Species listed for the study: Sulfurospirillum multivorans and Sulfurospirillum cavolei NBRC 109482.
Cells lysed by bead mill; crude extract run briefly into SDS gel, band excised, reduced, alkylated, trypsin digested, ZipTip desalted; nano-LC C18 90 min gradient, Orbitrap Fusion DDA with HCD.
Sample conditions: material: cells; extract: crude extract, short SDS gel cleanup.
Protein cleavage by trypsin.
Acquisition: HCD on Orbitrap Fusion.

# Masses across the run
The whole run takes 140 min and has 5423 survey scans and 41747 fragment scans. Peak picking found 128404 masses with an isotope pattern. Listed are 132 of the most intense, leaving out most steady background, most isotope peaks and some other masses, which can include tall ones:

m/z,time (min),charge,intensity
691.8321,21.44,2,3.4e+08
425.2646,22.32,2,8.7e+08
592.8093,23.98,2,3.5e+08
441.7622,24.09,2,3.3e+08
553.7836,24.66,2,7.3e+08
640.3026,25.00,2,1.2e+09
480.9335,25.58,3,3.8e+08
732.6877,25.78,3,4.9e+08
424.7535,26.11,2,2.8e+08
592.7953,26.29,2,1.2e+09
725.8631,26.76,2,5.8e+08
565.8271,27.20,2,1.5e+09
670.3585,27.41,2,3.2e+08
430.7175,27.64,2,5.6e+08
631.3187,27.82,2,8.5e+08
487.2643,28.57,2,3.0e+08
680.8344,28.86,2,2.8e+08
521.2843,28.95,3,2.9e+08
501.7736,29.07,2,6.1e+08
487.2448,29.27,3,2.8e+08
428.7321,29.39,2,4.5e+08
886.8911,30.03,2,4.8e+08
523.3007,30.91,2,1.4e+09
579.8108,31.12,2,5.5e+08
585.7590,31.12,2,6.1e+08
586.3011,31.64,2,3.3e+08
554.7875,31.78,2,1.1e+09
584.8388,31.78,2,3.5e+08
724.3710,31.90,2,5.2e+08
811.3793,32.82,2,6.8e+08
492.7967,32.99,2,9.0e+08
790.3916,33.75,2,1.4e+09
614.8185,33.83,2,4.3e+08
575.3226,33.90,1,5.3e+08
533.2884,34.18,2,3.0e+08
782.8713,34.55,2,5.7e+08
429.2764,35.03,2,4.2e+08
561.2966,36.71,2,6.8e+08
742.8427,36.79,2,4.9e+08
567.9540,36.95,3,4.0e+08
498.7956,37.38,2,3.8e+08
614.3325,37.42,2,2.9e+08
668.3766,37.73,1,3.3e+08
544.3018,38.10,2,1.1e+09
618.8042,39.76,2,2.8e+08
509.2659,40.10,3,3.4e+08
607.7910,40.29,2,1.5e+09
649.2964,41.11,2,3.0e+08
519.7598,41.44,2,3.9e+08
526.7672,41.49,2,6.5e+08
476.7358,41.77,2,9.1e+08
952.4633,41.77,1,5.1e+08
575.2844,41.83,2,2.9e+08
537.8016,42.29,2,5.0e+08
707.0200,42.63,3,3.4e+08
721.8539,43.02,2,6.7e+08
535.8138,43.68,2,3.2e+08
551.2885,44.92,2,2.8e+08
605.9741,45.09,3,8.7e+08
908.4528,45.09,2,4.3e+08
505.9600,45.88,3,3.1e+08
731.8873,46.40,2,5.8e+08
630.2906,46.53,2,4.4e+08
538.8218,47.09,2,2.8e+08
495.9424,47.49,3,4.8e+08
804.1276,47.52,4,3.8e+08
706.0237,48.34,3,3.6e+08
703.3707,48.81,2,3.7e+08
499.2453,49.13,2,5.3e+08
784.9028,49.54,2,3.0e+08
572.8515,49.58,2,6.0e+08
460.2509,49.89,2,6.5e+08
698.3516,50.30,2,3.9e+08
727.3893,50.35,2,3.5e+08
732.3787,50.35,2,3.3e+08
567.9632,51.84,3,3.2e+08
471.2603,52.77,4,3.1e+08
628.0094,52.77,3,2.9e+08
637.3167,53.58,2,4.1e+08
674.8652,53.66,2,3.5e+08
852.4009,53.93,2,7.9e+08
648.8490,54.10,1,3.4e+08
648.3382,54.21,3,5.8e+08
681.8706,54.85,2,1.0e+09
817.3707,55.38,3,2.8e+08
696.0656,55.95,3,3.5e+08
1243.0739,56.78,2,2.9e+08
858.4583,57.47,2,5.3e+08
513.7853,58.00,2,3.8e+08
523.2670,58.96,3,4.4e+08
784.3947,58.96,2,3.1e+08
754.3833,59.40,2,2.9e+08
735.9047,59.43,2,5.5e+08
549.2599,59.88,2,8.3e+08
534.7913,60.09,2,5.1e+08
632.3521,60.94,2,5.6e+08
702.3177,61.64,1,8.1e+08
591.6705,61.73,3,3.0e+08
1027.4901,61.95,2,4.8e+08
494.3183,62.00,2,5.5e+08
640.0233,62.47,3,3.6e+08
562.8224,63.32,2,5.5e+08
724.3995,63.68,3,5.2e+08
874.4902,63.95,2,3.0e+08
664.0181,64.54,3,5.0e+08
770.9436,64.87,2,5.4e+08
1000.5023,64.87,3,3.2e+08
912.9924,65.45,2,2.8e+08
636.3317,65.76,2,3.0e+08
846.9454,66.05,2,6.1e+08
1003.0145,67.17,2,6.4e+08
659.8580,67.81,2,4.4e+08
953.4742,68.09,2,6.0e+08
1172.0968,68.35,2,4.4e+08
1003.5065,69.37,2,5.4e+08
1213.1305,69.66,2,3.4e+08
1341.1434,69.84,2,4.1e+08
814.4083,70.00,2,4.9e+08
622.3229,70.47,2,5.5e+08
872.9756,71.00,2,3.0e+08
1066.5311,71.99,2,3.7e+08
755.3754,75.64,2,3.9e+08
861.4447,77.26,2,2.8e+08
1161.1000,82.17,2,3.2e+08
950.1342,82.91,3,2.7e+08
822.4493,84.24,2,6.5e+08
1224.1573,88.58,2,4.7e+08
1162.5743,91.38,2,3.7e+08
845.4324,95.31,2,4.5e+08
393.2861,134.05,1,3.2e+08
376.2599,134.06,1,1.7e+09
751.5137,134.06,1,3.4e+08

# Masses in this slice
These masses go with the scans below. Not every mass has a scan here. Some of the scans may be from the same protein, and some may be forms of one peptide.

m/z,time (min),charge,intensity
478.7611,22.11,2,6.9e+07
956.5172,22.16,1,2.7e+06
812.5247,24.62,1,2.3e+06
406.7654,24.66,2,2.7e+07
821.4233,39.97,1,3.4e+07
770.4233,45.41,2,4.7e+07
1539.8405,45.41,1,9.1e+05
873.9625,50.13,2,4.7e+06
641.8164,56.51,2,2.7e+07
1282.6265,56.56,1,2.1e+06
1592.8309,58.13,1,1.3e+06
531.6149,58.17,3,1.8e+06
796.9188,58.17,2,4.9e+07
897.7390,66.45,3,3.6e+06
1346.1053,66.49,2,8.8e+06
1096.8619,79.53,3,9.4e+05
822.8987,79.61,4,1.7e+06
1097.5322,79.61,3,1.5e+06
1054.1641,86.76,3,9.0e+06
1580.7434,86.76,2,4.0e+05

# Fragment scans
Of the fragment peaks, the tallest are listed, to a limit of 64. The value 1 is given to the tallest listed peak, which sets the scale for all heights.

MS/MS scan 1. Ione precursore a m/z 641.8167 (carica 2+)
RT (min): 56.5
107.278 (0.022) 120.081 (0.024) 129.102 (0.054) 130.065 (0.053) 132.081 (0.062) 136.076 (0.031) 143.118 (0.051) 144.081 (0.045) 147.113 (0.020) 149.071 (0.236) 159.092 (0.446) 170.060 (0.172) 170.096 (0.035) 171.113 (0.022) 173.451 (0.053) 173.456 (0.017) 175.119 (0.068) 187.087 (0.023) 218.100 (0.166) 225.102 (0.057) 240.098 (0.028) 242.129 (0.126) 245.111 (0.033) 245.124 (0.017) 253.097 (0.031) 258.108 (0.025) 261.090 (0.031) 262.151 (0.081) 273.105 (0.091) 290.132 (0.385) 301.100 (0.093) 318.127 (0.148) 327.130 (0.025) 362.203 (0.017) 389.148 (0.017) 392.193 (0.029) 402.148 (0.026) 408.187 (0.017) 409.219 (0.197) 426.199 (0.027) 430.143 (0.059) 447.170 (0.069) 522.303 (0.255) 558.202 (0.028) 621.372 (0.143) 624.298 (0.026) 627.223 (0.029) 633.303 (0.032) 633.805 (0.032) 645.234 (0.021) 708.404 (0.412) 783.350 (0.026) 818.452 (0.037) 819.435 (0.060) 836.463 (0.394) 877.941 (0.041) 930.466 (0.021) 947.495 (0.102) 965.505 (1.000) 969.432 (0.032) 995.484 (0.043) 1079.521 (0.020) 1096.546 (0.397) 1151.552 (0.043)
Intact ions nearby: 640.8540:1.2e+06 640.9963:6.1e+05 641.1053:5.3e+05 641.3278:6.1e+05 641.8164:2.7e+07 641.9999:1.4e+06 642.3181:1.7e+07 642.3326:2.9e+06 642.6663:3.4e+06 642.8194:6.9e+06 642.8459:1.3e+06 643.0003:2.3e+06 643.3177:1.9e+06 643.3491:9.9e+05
Peaks accounted for: 175.119 -> y(1)+ +R | 262.151 -> y(2)+ +S | 409.219 -> y(3)+ +F | 522.303 -> y(4)+ +I | 621.372 -> y(5)+ +V | 708.404 -> y(6)+ +S | 836.463 -> y(7)+ +Q | 965.505 -> y(8)+ +E | 1096.546 -> y(9)+ +M | 318.127 -> b(2)+ +WM | 447.170 -> b(3)+ +E | 245.124 -> y(2)-NH3+ | 392.193 -> y(3)-NH3+ | 818.452 -> y(7)-H2O+ | 819.435 -> y(7)-NH3+ | 947.495 -> y(8)-H2O+ | 1079.521 -> y(9)-NH3+ | 558.202 -> b(4)-NH3+ | 645.234 -> b(5)-NH3+ | 290.132 -> a(2)+ | 633.303 -> parent-NH3++ | 240.098 -> EQ-H2O internal | 258.108 -> EQ internal | 261.090 -> ME internal | 389.148 -> MEQ internal | 120.081 -> Imm-F | 159.092 -> Imm-W | 633.805 -> parent-NH3++ isotope
Putative peptide: WMEQSVIFSR (very strong)
Protein: Protein TolB (SMUL_0692, A0AA86AJS5)

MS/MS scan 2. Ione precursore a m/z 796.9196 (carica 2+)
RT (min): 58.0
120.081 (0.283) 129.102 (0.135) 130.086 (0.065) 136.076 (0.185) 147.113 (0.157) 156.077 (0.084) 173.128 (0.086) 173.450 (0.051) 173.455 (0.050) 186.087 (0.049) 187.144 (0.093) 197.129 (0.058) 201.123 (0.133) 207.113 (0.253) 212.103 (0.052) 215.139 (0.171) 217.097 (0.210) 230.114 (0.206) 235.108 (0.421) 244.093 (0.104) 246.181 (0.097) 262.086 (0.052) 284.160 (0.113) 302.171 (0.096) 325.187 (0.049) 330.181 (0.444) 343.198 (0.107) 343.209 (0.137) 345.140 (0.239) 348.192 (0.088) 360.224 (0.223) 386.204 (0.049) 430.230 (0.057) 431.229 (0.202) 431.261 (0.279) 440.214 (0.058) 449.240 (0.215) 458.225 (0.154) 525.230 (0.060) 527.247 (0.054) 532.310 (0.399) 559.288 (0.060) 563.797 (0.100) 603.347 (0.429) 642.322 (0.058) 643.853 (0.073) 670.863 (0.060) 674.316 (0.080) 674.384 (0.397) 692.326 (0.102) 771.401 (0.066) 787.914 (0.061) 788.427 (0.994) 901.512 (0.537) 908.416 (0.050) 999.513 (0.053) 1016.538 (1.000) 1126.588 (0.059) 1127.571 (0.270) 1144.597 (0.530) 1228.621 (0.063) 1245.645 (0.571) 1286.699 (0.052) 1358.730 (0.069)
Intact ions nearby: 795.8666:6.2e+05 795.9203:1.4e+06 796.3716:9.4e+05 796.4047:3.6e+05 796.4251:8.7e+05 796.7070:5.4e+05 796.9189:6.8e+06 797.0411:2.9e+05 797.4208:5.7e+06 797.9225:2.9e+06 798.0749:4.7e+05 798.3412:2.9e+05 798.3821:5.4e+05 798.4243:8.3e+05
Peaks accounted for: 147.113 -> y(1)+ +K | 246.181 -> y(2)+ +V | 360.224 -> y(3)+ +N | 431.261 -> y(4)+ +A | 532.310 -> y(5)+ +T | 603.347 -> y(6)+ +A | 674.384 -> y(7)+ +A | 788.427 -> y(8)+ +N | 901.512 -> y(9)+ +I | 1016.538 -> y(10)+ +D | 1144.597 -> y(11)+ +Q | 1245.645 -> y(12)+ +T | 1358.730 -> y(13)+ +L | 235.108 -> b(2)+ +FS | 348.192 -> b(3)+ +L | 449.240 -> b(4)+ +T | 692.326 -> b(6)+ +QD | 129.102 -> y(1)-H2O+ | 130.086 -> y(1)-NH3+ | 343.198 -> y(3)-NH3+ | 771.401 -> y(8)-NH3+ | 386.204 -> y(8)-NH3++ | 999.513 -> y(10)-NH3+ | 1126.588 -> y(11)-H2O+ | 1127.571 -> y(11)-NH3+ | 563.797 -> y(11)-H2O++ | 1228.621 -> y(12)-NH3+ | 670.863 -> y(13)-H2O++ | 217.097 -> b(2)-H2O+ | 330.181 -> b(3)-H2O+ | 431.229 -> b(4)-H2O+ | 559.288 -> b(5)-H2O+ | 674.316 -> b(6)-H2O+ | 207.113 -> a(2)+ | 787.914 -> parent-H2O++ | 173.128 -> SL-CO internal | 186.087 -> NA internal | 187.144 -> LT-CO internal | 197.129 -> LT-H2O internal | 201.123 -> SL internal | 212.103 -> TQ-H2O internal | 215.139 -> LT internal | 230.114 -> TQ internal | 244.093 -> QD internal | 284.160 -> SLT-H2O internal | 302.171 -> SLT internal | 345.140 -> TQD internal | 430.230 -> SLTQ internal | 458.225 -> LTQD internal | 120.081 -> Imm-F
Putative peptide: FSLTQDINAATANVK (very strong)
Protein: Protein TolB (SMUL_0692, A0AA86AJS5)

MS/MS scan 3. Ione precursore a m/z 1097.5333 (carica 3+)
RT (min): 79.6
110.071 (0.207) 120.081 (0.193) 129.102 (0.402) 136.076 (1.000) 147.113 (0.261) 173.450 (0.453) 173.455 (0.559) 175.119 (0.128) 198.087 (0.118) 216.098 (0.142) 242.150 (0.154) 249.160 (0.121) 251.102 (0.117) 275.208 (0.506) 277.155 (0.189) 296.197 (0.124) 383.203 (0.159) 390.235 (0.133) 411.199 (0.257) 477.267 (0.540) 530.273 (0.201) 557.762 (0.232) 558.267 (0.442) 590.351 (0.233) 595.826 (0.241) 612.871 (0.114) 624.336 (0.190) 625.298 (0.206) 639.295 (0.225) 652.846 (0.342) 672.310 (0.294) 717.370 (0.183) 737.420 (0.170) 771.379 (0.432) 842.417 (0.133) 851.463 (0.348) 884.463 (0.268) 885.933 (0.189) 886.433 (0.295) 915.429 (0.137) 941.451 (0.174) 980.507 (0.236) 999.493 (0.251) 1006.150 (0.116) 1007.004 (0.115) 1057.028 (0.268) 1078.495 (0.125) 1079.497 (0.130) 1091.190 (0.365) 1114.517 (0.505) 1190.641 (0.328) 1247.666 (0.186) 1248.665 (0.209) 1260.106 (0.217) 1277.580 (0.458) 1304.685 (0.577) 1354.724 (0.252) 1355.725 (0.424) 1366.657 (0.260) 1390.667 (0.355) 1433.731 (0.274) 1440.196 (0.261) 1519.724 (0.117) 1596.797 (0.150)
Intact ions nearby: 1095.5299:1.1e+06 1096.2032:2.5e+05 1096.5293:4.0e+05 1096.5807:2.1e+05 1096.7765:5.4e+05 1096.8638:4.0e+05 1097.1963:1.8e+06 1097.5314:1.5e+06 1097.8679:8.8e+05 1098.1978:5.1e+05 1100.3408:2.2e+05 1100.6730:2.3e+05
Peaks accounted for: 147.113 -> y(1)+ +K | 275.208 -> y(2)+ +K | 390.235 -> y(3)+ +D | 477.267 -> y(4)+ +S | 590.351 -> y(5)+ +L | 737.420 -> y(6)+ +F | 851.463 -> y(7)+ +N | 980.507 -> y(8)+ +E | 1190.641 -> y(10)+ +PL | 595.826 -> y(10)++ | 1247.666 -> y(11)+ +G | 624.336 -> y(11)++ | 1304.685 -> y(12)+ +G | 652.846 -> y(12)++ | 1433.731 -> y(13)+ +E | 717.370 -> y(13)++ | 1596.797 -> y(14)+ +Y | 842.417 -> y(15)++ +S | 885.933 -> y(16)++ +S | 1007.004 -> y(18)++ +LQ[+0.9840] | 1260.106 -> y(22)++ | 1366.657 -> y(24)++ +NV | 1440.196 -> y(25)++ +F | 1006.150 -> y(26)+++ +H | 411.199 -> b(4)+ | 558.267 -> b(5)+ +F | 672.310 -> b(6)+ +N | 771.379 -> b(7)+ +V | 884.463 -> b(8)+ +L | 999.493 -> b(9)+ +D | 1114.517 -> b(10)+ +D | 557.762 -> b(10)++ | 1277.580 -> b(11)+ +Y | 639.295 -> b(11)++ | 1390.667 -> b(12)+ +L | 129.102 -> y(1)-H2O+ | 941.451 -> y(17)-H2O++ | 383.203 -> a(4)+ | 530.273 -> a(5)+ | 1091.190 -> parent-H2O+++ | 249.160 -> YL-CO internal | 251.102 -> SY internal | 277.155 -> YL internal | 110.071 -> Imm-H | 120.081 -> Imm-F | 136.076 -> Imm-Y | 886.433 -> y(16)++ isotope | 1248.665 -> y(11)+ isotope
Putative peptide: VSSHFNVLDDYLQ[+0.9840]SSYEGGPLENFLSDKK picked at isotope +1 (weak); or VSSHFNVLDDYLQSSYEGGPLENFLSDKK picked at isotope +2 (very weak)
Protein: Protein TolB (SMUL_0692, A0AA86AJS5)

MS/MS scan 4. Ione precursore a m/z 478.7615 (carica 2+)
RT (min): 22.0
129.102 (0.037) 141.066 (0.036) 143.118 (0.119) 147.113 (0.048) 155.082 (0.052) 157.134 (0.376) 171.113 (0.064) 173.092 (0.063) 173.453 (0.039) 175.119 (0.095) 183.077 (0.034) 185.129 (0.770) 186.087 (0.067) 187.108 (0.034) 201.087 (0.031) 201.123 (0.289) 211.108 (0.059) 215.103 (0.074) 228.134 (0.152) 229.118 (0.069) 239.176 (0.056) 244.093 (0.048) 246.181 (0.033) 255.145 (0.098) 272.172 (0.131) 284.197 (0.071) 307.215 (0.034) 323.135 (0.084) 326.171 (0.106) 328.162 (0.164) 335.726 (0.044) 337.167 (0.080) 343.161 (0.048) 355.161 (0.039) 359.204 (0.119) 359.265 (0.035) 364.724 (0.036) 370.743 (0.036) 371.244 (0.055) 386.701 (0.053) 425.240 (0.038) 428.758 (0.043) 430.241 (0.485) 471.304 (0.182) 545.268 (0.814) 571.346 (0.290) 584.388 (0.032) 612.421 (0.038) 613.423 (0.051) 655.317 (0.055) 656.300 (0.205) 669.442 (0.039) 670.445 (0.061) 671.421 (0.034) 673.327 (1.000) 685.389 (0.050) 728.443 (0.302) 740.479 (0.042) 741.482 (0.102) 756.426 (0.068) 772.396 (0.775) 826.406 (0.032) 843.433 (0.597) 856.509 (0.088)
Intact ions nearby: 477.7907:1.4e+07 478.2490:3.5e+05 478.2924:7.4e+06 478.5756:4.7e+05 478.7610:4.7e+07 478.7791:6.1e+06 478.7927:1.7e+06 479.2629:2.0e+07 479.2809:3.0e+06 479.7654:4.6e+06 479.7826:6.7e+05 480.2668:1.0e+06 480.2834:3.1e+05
Peaks accounted for: 175.119 -> y(1)+ +R | 272.172 -> y(2)+ +P | 359.204 -> y(3)+ +S | 430.241 -> y(4)+ +A | 545.268 -> y(5)+ +D | 673.327 -> y(6)+ +Q | 337.167 -> y(6)++ | 772.396 -> y(7)+ +V | 386.701 -> y(7)++ | 843.433 -> y(8)+ +A | 185.129 -> b(2)+ +IA | 284.197 -> b(3)+ +V | 255.145 -> y(2)-NH3+ | 655.317 -> y(6)-H2O+ | 656.300 -> y(6)-NH3+ | 328.162 -> y(6)-H2O++ | 826.406 -> y(8)-NH3+ | 157.134 -> a(2)+ | 143.118 -> AV-CO internal | 171.113 -> AV internal | 228.134 -> VQ internal | 244.093 -> QD internal
Putative peptide: IAVQDASPR (very strong)
Protein: Protein TolB (SMUL_0692, A0AA86AJS5)
Likely co-fragmented peptide: VDAGPVLKR, 2+, precursor 477.79. Ions: 215.103 -> b(2)+ | 343.161 -> b(4)+ | 612.421 -> y(5)+ | 669.442 -> y(6)+ | 740.479 -> y(7)+

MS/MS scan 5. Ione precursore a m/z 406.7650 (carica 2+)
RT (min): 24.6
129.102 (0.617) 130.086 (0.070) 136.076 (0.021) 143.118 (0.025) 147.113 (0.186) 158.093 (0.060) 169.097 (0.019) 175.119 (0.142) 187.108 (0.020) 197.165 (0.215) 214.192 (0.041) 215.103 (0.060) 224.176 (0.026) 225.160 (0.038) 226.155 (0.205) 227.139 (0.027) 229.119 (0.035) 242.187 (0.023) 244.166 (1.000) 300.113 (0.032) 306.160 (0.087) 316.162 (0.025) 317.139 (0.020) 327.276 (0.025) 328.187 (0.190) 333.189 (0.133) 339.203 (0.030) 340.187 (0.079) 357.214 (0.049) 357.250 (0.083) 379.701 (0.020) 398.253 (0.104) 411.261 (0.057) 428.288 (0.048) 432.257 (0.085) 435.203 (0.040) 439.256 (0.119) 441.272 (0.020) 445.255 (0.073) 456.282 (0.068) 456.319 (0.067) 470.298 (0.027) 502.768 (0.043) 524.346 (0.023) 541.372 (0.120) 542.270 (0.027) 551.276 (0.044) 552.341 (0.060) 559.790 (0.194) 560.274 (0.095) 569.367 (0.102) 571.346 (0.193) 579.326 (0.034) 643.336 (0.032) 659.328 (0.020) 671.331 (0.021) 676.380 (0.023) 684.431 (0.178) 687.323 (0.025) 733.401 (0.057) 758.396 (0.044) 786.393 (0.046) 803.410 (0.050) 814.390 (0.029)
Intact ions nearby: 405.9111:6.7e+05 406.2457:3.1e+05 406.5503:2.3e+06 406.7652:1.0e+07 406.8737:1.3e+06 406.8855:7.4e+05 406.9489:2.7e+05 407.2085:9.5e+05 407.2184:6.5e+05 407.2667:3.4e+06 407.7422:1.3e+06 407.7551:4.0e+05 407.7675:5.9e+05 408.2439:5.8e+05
Peaks accounted for: 147.113 -> y(1)+ +K | 244.166 -> y(2)+ +P | 357.250 -> y(3)+ +L | 456.319 -> y(4)+ +V | 571.346 -> y(5)+ +D | 684.431 -> y(6)+ +I | 242.187 -> b(2)+ +KI | 357.214 -> b(3)+ +D | 456.282 -> b(4)+ +V | 569.367 -> b(5)+ +L | 129.102 -> y(1)-H2O+ | 130.086 -> y(1)-NH3+ | 226.155 -> y(2)-H2O+ | 227.139 -> y(2)-NH3+ | 224.176 -> b(2)-H2O+ | 225.160 -> b(2)-NH3+ | 339.203 -> b(3)-H2O+ | 340.187 -> b(3)-NH3+ | 439.256 -> b(4)-NH3+ | 552.341 -> b(5)-NH3+ | 214.192 -> a(2)+ | 428.288 -> a(4)+ | 541.372 -> a(5)+ | 398.253 -> parent-NH3++ | 187.108 -> DV-CO internal | 215.103 -> DV internal | 229.119 -> ID internal | 328.187 -> IDV internal | 441.272 -> IDVL internal
Putative peptide: KIDVLPK (very strong)
Protein: Protein TolB (SMUL_0692, A0AA86AJS5)

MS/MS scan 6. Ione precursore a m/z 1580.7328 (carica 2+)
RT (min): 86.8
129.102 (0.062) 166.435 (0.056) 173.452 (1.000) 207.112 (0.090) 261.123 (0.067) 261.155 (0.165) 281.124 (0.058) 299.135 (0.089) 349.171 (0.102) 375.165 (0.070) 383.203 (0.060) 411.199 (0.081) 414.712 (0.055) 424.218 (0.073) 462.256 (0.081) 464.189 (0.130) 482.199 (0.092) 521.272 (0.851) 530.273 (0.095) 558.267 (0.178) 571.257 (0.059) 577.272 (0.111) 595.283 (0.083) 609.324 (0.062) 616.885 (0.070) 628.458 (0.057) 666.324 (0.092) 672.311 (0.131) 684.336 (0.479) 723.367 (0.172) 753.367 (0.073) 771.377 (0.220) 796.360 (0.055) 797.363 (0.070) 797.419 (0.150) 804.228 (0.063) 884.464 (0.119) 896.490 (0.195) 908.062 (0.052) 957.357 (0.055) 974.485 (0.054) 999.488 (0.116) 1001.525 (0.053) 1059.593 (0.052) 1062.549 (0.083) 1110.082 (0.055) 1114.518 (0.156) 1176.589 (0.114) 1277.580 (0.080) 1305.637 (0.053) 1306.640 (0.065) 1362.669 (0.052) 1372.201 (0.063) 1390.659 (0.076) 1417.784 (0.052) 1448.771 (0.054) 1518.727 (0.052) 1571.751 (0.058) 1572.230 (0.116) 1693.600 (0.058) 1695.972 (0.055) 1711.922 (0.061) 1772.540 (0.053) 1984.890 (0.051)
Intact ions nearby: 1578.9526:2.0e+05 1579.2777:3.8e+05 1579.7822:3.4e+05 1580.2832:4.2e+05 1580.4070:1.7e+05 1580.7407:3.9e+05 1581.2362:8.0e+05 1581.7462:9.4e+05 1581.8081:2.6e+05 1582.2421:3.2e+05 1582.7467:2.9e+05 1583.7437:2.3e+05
Peaks accounted for: 349.171 -> y(3)+ +SDK | 462.256 -> y(4)+ +L | 609.324 -> y(5)+ +F | 723.367 -> y(6)+ +N | 1062.549 -> y(9)+ +PLE | 1176.589 -> y(11)+ +GG | 1305.637 -> y(12)+ +E | 411.199 -> b(4)+ | 558.267 -> b(5)+ +F | 672.311 -> b(6)+ +N | 771.377 -> b(7)+ +V | 884.464 -> b(8)+ +L | 999.488 -> b(9)+ +D | 1114.518 -> b(10)+ +D | 1277.580 -> b(11)+ +Y | 1390.659 -> b(12)+ +L | 1518.727 -> b(13)+ +Q | 1984.890 -> b(17)+ | 129.102 -> y(1)-H2O+ | 753.367 -> b(7)-H2O+ | 383.203 -> a(4)+ | 530.273 -> a(5)+ | 1362.669 -> a(12)+ | 1572.230 -> parent-NH3++ | 1306.640 -> y(12)+ isotope
Putative peptide: VSSHFNVLDDYLQSSYEGGPLENFLSDK (strong)
Protein: Protein TolB (SMUL_0692, A0AA86AJS5)

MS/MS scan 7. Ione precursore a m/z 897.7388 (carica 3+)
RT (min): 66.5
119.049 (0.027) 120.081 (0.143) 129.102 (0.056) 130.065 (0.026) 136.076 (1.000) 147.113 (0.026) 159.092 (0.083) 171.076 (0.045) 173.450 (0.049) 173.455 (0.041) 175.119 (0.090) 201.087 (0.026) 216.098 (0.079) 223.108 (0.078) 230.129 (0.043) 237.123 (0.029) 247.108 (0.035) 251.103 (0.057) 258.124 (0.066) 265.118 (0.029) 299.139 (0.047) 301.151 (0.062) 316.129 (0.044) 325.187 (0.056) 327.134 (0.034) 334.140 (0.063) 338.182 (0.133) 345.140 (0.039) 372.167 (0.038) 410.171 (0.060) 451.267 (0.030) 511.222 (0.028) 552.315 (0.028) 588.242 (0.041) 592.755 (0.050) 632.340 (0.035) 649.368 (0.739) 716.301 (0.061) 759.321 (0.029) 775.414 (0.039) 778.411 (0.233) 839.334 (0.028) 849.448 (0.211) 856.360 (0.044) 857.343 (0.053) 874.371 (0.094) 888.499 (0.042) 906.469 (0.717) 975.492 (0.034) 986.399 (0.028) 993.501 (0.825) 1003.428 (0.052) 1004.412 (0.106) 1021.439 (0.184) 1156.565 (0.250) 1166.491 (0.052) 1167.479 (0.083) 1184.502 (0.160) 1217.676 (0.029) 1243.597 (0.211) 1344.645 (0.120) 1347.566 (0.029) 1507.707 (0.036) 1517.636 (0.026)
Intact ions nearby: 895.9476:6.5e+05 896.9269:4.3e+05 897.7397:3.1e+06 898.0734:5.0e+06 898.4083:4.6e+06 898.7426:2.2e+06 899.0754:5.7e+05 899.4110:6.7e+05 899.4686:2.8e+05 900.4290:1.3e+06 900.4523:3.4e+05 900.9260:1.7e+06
Peaks accounted for: 175.119 -> y(1)+ +R | 338.182 -> y(2)+ +Y | 451.267 -> y(3)+ +I | 552.315 -> y(4)+ +T | 649.368 -> y(5)+ +P | 325.187 -> y(5)++ | 778.411 -> y(6)+ +E | 849.448 -> y(7)+ +A | 906.469 -> y(8)+ +G | 993.501 -> y(9)+ +S | 1156.565 -> y(10)+ +Y | 1243.597 -> y(11)+ +S | 1344.645 -> y(12)+ +T | 1507.707 -> y(13)+ +Y | 258.124 -> b(2)+ +WA | 372.167 -> b(3)+ +N | 588.242 -> b(5)+ +TD | 716.301 -> b(6)+ +Q | 874.371 -> b(8)+ +SA | 1021.439 -> b(9)+ +F | 1184.502 -> b(10)+ +Y | 1347.566 -> b(11)+ +Y | 632.340 -> y(5)-NH3+ | 975.492 -> y(9)-H2O+ | 856.360 -> b(8)-H2O+ | 857.343 -> b(8)-NH3+ | 1003.428 -> b(9)-H2O+ | 1004.412 -> b(9)-NH3+ | 1166.491 -> b(10)-H2O+ | 1167.479 -> b(10)-NH3+ | 1517.636 -> b(13)-H2O+ | 230.129 -> a(2)+ | 201.087 -> AE internal | 216.098 -> NT internal | 223.108 -> SY-CO internal | 237.123 -> YT-CO internal | 247.108 -> YT-H2O internal | 251.103 -> SY internal | 265.118 -> YT internal | 299.139 -> YY-CO internal | 327.134 -> YY internal | 345.140 -> TDQ internal | 120.081 -> Imm-F | 136.076 -> Imm-Y | 159.092 -> Imm-W
Putative peptide: WANTDQSAFYYTSYSGAEPTIYR (very strong)
Protein: Protein TolB (SMUL_0692, A0AA86AJS5)

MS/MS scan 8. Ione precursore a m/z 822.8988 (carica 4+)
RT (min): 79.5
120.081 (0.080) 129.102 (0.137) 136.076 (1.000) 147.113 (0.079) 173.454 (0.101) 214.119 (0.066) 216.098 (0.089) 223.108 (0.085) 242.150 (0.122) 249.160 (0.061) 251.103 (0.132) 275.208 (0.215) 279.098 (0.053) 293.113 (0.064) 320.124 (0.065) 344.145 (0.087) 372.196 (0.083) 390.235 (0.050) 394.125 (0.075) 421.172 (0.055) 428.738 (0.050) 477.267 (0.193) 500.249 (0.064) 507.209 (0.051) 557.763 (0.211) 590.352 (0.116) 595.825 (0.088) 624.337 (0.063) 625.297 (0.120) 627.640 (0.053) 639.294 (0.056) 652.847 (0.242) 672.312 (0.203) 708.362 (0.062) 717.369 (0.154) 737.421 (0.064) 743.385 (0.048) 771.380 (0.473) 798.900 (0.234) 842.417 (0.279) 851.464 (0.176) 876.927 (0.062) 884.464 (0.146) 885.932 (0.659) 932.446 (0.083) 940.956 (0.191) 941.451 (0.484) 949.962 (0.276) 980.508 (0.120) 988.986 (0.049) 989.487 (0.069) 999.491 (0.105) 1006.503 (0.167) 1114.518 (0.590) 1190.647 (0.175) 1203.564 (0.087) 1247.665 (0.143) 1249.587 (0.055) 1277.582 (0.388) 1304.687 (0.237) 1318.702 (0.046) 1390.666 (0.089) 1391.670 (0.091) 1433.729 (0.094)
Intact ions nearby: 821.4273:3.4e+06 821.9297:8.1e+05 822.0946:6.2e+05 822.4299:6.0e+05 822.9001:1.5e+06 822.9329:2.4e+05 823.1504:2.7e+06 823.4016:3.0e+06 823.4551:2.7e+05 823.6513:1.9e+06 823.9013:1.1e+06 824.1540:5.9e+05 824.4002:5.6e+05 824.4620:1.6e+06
Relative to scan 6, this peptide measures about 128.12 Da heavier. Recurring here: scan 6's b(6)+, b(7)+, b(8)+, b(9)+, b(10)+, b(11)+ and b(12)+. Moved by the same mass: that scan's y(6)+ to 851.464 (y(7)+ here), y(9)+ to 1190.647 (y(10)+ here), y(11)+ to 1304.687 (y(12)+ here), y(12)+ to 1433.729 (y(13)+ here).
Peaks accounted for: 147.113 -> y(1)+ +K | 275.208 -> y(2)+ +K | 390.235 -> y(3)+ +D | 477.267 -> y(4)+ +S | 590.352 -> y(5)+ +L | 737.421 -> y(6)+ +F | 851.464 -> y(7)+ +N | 980.508 -> y(8)+ +E | 1190.647 -> y(10)+ +PL | 595.825 -> y(10)++ | 1247.665 -> y(11)+ +G | 624.337 -> y(11)++ | 1304.687 -> y(12)+ +G | 652.847 -> y(12)++ | 1433.729 -> y(13)+ +E | 717.369 -> y(13)++ | 798.900 -> y(14)++ +Y | 842.417 -> y(15)++ +S | 885.932 -> y(16)++ +S | 949.962 -> y(17)++ +Q | 1006.503 -> y(18)++ +L | 672.312 -> b(6)+ | 771.380 -> b(7)+ +V | 884.464 -> b(8)+ +L | 999.491 -> b(9)+ +D | 500.249 -> b(9)++ | 1114.518 -> b(10)+ +D | 557.763 -> b(10)++ | 1277.582 -> b(11)+ +Y | 639.294 -> b(11)++ | 1390.666 -> b(12)+ +L | 129.102 -> y(1)-H2O+ | 708.362 -> y(13)-H2O++ | 876.927 -> y(16)-H2O++ | 940.956 -> y(17)-H2O++ | 941.451 -> y(17)-NH3++ | 743.385 -> a(7)+ | 1249.587 -> a(11)+ | 214.119 -> NV internal | 216.098 -> QS internal | 223.108 -> SY-CO internal | 242.150 -> LQ internal | 251.103 -> SY internal | 279.098 -> DY internal | 293.113 -> YE internal | 344.145 -> LDD internal | 394.125 -> DDY internal | 507.209 -> LDDY internal | 120.081 -> Imm-F | 136.076 -> Imm-Y | 1391.670 -> b(12)+ isotope
Putative peptide: VSSHFNVLDDYLQSSYEGGPLENFLSDKK (very strong)
Protein: Protein TolB (SMUL_0692, A0AA86AJS5)

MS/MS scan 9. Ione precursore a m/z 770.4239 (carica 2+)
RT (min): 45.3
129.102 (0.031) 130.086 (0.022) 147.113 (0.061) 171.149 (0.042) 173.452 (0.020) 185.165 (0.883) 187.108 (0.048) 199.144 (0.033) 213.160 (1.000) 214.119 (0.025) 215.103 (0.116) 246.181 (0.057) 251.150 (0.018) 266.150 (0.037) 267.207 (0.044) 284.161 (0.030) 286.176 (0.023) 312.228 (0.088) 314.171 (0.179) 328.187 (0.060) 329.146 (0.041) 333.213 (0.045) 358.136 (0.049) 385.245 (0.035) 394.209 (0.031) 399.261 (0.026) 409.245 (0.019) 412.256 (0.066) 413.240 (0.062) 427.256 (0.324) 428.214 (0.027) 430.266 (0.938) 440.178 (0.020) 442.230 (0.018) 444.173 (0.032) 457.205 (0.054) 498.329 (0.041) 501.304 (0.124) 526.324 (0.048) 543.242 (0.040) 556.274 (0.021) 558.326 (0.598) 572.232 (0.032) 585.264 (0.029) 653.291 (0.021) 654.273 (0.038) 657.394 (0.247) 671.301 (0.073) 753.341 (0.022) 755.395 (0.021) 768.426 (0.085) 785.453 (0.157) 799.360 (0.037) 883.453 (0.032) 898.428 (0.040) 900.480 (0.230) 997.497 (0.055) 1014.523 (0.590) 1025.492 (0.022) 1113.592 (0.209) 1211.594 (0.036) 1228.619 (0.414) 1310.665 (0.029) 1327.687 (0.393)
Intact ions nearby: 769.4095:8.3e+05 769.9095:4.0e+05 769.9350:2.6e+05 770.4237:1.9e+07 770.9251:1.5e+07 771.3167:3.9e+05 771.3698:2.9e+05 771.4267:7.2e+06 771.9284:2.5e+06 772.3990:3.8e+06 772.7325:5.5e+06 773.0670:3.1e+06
Peaks accounted for: 147.113 -> y(1)+ +K | 246.181 -> y(2)+ +V | 333.213 -> y(3)+ +S | 430.266 -> y(4)+ +P | 501.304 -> y(5)+ +A | 558.326 -> y(6)+ +G | 657.394 -> y(7)+ +V | 785.453 -> y(8)+ +Q | 900.480 -> y(9)+ +D | 1014.523 -> y(10)+ +N | 1113.592 -> y(11)+ +V | 1228.619 -> y(12)+ +D | 1327.687 -> y(13)+ +V | 213.160 -> b(2)+ +IV | 312.228 -> b(3)+ +V | 427.256 -> b(4)+ +D | 526.324 -> b(5)+ +V | 755.395 -> b(7)+ +ND | 883.453 -> b(8)+ +Q | 129.102 -> y(1)-H2O+ | 130.086 -> y(1)-NH3+ | 412.256 -> y(4)-H2O+ | 413.240 -> y(4)-NH3+ | 768.426 -> y(8)-NH3+ | 442.230 -> y(9)-NH3++ | 997.497 -> y(10)-NH3+ | 1211.594 -> y(12)-NH3+ | 1310.665 -> y(13)-NH3+ | 409.245 -> b(4)-H2O+ | 185.165 -> a(2)+ | 399.261 -> a(4)+ | 498.329 -> a(5)+ | 171.149 -> VV-CO internal | 187.108 -> SV internal | 199.144 -> VV internal | 214.119 -> VN internal | 215.103 -> VD internal | 266.150 -> PSV-H2O internal | 284.161 -> PSV internal | 314.171 -> VVD internal | 329.146 -> DVN internal | 358.136 -> NDQ internal | 428.214 -> VDVN internal | 444.173 -> DVND internal | 457.205 -> VNDQ internal
Putative peptide: IVVDVNDQVGAPSVK (very strong)
Protein: Protein TolB (SMUL_0692, A0AA86AJS5)

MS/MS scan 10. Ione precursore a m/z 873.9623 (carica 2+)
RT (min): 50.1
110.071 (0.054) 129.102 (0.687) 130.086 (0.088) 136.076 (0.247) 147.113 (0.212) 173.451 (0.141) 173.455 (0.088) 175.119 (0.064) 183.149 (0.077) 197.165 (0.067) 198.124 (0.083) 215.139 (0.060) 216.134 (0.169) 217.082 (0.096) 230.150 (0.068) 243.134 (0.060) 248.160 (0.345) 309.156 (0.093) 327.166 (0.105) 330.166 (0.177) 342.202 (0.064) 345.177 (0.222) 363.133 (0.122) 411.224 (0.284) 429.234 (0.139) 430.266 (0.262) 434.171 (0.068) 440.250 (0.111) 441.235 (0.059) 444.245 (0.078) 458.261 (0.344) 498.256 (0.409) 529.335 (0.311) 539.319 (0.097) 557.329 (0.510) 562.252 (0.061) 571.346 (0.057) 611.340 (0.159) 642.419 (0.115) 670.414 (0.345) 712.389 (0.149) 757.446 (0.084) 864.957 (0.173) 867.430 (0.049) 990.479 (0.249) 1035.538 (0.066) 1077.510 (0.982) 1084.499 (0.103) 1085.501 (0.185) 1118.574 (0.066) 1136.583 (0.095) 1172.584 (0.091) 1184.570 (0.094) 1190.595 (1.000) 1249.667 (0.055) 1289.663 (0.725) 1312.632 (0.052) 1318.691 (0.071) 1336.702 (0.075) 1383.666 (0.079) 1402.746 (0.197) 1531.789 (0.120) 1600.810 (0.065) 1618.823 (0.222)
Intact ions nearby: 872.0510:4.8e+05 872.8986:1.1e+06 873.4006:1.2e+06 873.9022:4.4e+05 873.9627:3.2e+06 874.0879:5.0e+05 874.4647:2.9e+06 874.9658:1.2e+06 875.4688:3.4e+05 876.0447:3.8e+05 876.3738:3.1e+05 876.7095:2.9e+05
Peaks accounted for: 147.113 -> y(1)+ +K | 248.160 -> y(2)+ +T | 411.224 -> y(3)+ +Y | 498.256 -> y(4)+ +S | 611.340 -> y(5)+ +L | 712.389 -> y(6)+ +T | 990.479 -> y(8)+ +DY | 1077.510 -> y(9)+ +S | 1190.595 -> y(10)+ +I | 1289.663 -> y(11)+ +V | 1402.746 -> y(12)+ +I | 1531.789 -> y(13)+ +E | 1618.823 -> y(14)+ +S | 216.134 -> b(2)+ +KS | 345.177 -> b(3)+ +E | 458.261 -> b(4)+ +I | 557.329 -> b(5)+ +V | 670.414 -> b(6)+ +I | 757.446 -> b(7)+ +S | 1035.538 -> b(9)+ +DY | 1136.583 -> b(10)+ +T | 1249.667 -> b(11)+ +L | 1336.702 -> b(12)+ +S | 1600.810 -> b(14)+ +YT | 129.102 -> y(1)-H2O+ | 130.086 -> y(1)-NH3+ | 230.150 -> y(2)-H2O+ | 1172.584 -> y(10)-H2O+ | 198.124 -> b(2)-H2O+ | 327.166 -> b(3)-H2O+ | 440.250 -> b(4)-H2O+ | 441.235 -> b(4)-NH3+ | 539.319 -> b(5)-H2O+ | 1118.574 -> b(10)-H2O+ | 1318.691 -> b(12)-H2O+ | 430.266 -> a(4)+ | 529.335 -> a(5)+ | 642.419 -> a(6)+ | 864.957 -> parent-H2O++ | 215.139 -> TL internal | 217.082 -> SE internal | 243.134 -> EI internal | 330.166 -> SEI internal | 342.202 -> EIV internal | 429.234 -> SEIV internal | 136.076 -> Imm-Y
Putative peptide: KSEIVISDYTLSYTK (very strong)
Protein: Protein TolB (SMUL_0692, A0AA86AJS5)

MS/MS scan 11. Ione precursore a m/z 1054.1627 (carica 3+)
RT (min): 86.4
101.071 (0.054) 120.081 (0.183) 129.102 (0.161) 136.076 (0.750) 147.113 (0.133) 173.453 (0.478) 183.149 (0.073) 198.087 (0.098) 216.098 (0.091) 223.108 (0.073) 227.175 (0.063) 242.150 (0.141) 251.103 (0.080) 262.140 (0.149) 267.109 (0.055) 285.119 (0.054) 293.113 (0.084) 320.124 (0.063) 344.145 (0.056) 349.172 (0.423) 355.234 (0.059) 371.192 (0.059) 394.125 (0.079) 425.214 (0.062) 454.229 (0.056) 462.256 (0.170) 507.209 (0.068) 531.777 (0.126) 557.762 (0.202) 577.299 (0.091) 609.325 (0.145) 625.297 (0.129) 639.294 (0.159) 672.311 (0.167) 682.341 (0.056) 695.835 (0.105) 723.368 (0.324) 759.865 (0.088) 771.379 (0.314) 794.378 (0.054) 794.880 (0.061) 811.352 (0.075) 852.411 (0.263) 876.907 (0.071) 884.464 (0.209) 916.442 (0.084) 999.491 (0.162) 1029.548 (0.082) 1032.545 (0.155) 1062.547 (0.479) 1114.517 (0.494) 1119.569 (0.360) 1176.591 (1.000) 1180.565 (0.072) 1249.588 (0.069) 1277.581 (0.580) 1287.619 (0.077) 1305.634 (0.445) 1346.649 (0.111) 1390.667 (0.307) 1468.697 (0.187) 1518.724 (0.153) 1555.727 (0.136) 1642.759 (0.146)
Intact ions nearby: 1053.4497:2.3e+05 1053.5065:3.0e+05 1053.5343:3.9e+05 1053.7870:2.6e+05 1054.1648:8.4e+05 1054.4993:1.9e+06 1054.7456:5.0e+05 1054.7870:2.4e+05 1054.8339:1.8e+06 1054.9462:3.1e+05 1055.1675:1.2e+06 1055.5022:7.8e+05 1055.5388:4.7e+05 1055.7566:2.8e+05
The same neutral mass as scan 6, in a different charge state and at about the same time. The peaks in common include that scan's b(13)+, y(3)+, y(4)+, y(5)+, y(6)+, y(9)+, y(11)+ and y(12)+.
Peaks accounted for: 147.113 -> y(1)+ +K | 262.140 -> y(2)+ +D | 349.172 -> y(3)+ +S | 462.256 -> y(4)+ +L | 609.325 -> y(5)+ +F | 723.368 -> y(6)+ +N | 852.411 -> y(7)+ +E | 1062.547 -> y(9)+ +PL | 531.777 -> y(9)++ | 1119.569 -> y(10)+ +G | 1176.591 -> y(11)+ +G | 1305.634 -> y(12)+ +E | 1468.697 -> y(13)+ +Y | 1555.727 -> y(14)+ +S | 1642.759 -> y(15)+ +S | 672.311 -> b(6)+ | 771.379 -> b(7)+ +V | 884.464 -> b(8)+ +L | 999.491 -> b(9)+ +D | 1114.517 -> b(10)+ +D | 557.762 -> b(10)++ | 1277.581 -> b(11)+ +Y | 639.294 -> b(11)++ | 1390.667 -> b(12)+ +L | 695.835 -> b(12)++ | 1518.724 -> b(13)+ +Q | 759.865 -> b(13)++ | 129.102 -> y(1)-H2O+ | 1287.619 -> y(12)-H2O+ | 876.907 -> y(16)-H2O++ | 794.378 -> b(14)-H2O++ | 1249.588 -> a(11)+ | 198.087 -> QS-H2O internal | 216.098 -> QS internal | 223.108 -> SY-CO internal | 242.150 -> LQ internal | 251.103 -> SY internal | 293.113 -> YE internal | 344.145 -> LDD internal | 394.125 -> DDY internal | 454.229 -> PLEN internal | 507.209 -> LDDY internal | 101.071 -> Imm-Q | 120.081 -> Imm-F | 136.076 -> Imm-Y | 794.880 -> b(14)-H2O++ isotope
Putative peptide: VSSHFNVLDDYLQSSYEGGPLENFLSDK (very strong)
Protein: Protein TolB (SMUL_0692, A0AA86AJS5)

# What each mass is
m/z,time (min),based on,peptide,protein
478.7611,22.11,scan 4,IAVQDASPR,Protein TolB (A0AA86AJS5)
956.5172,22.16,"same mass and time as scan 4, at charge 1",IAVQDASPR,Protein TolB (A0AA86AJS5)
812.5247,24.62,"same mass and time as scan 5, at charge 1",KIDVLPK,Protein TolB (A0AA86AJS5)
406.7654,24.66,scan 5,KIDVLPK,Protein TolB (A0AA86AJS5)
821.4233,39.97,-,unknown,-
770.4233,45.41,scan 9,IVVDVNDQVGAPSVK,Protein TolB (A0AA86AJS5)
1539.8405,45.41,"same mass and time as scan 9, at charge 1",IVVDVNDQVGAPSVK,Protein TolB (A0AA86AJS5)
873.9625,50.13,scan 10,KSEIVISDYTLSYTK,Protein TolB (A0AA86AJS5)
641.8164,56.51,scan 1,WMEQSVIFSR,Protein TolB (A0AA86AJS5)
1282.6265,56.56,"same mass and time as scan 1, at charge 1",WMEQSVIFSR,Protein TolB (A0AA86AJS5)
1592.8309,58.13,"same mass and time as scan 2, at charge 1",FSLTQDINAATANVK,Protein TolB (A0AA86AJS5)
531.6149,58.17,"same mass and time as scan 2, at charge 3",FSLTQDINAATANVK,Protein TolB (A0AA86AJS5)
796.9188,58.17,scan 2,FSLTQDINAATANVK,Protein TolB (A0AA86AJS5)
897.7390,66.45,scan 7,WANTDQSAFYYTSYSGAEPTIYR,Protein TolB (A0AA86AJS5)
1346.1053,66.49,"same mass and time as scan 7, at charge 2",WANTDQSAFYYTSYSGAEPTIYR,Protein TolB (A0AA86AJS5)
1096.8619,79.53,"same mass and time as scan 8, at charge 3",VSSHFNVLDDYLQSSYEGGPLENFLSDKK,Protein TolB (A0AA86AJS5)
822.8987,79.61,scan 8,VSSHFNVLDDYLQSSYEGGPLENFLSDKK,Protein TolB (A0AA86AJS5)
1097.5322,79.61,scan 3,VSSHFNVLDDYLQ[+0.9840]SSYEGGPLENFLSDKK picked at isotope +1 (uncertain),Protein TolB (A0AA86AJS5)
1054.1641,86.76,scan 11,VSSHFNVLDDYLQSSYEGGPLENFLSDK,Protein TolB (A0AA86AJS5)
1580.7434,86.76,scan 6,VSSHFNVLDDYLQSSYEGGPLENFLSDK,Protein TolB (A0AA86AJS5)

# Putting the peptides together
- Scans 1, 2, 3, 4, 5, 6, 7, 8, 9, 10 and 11: 9 peptides of Protein TolB (SMUL_0692, A0AA86AJS5). These scans cover residues 27-42, 62-90, 97-111, 141-165, 171-185 and 198-220 of its 422 residues.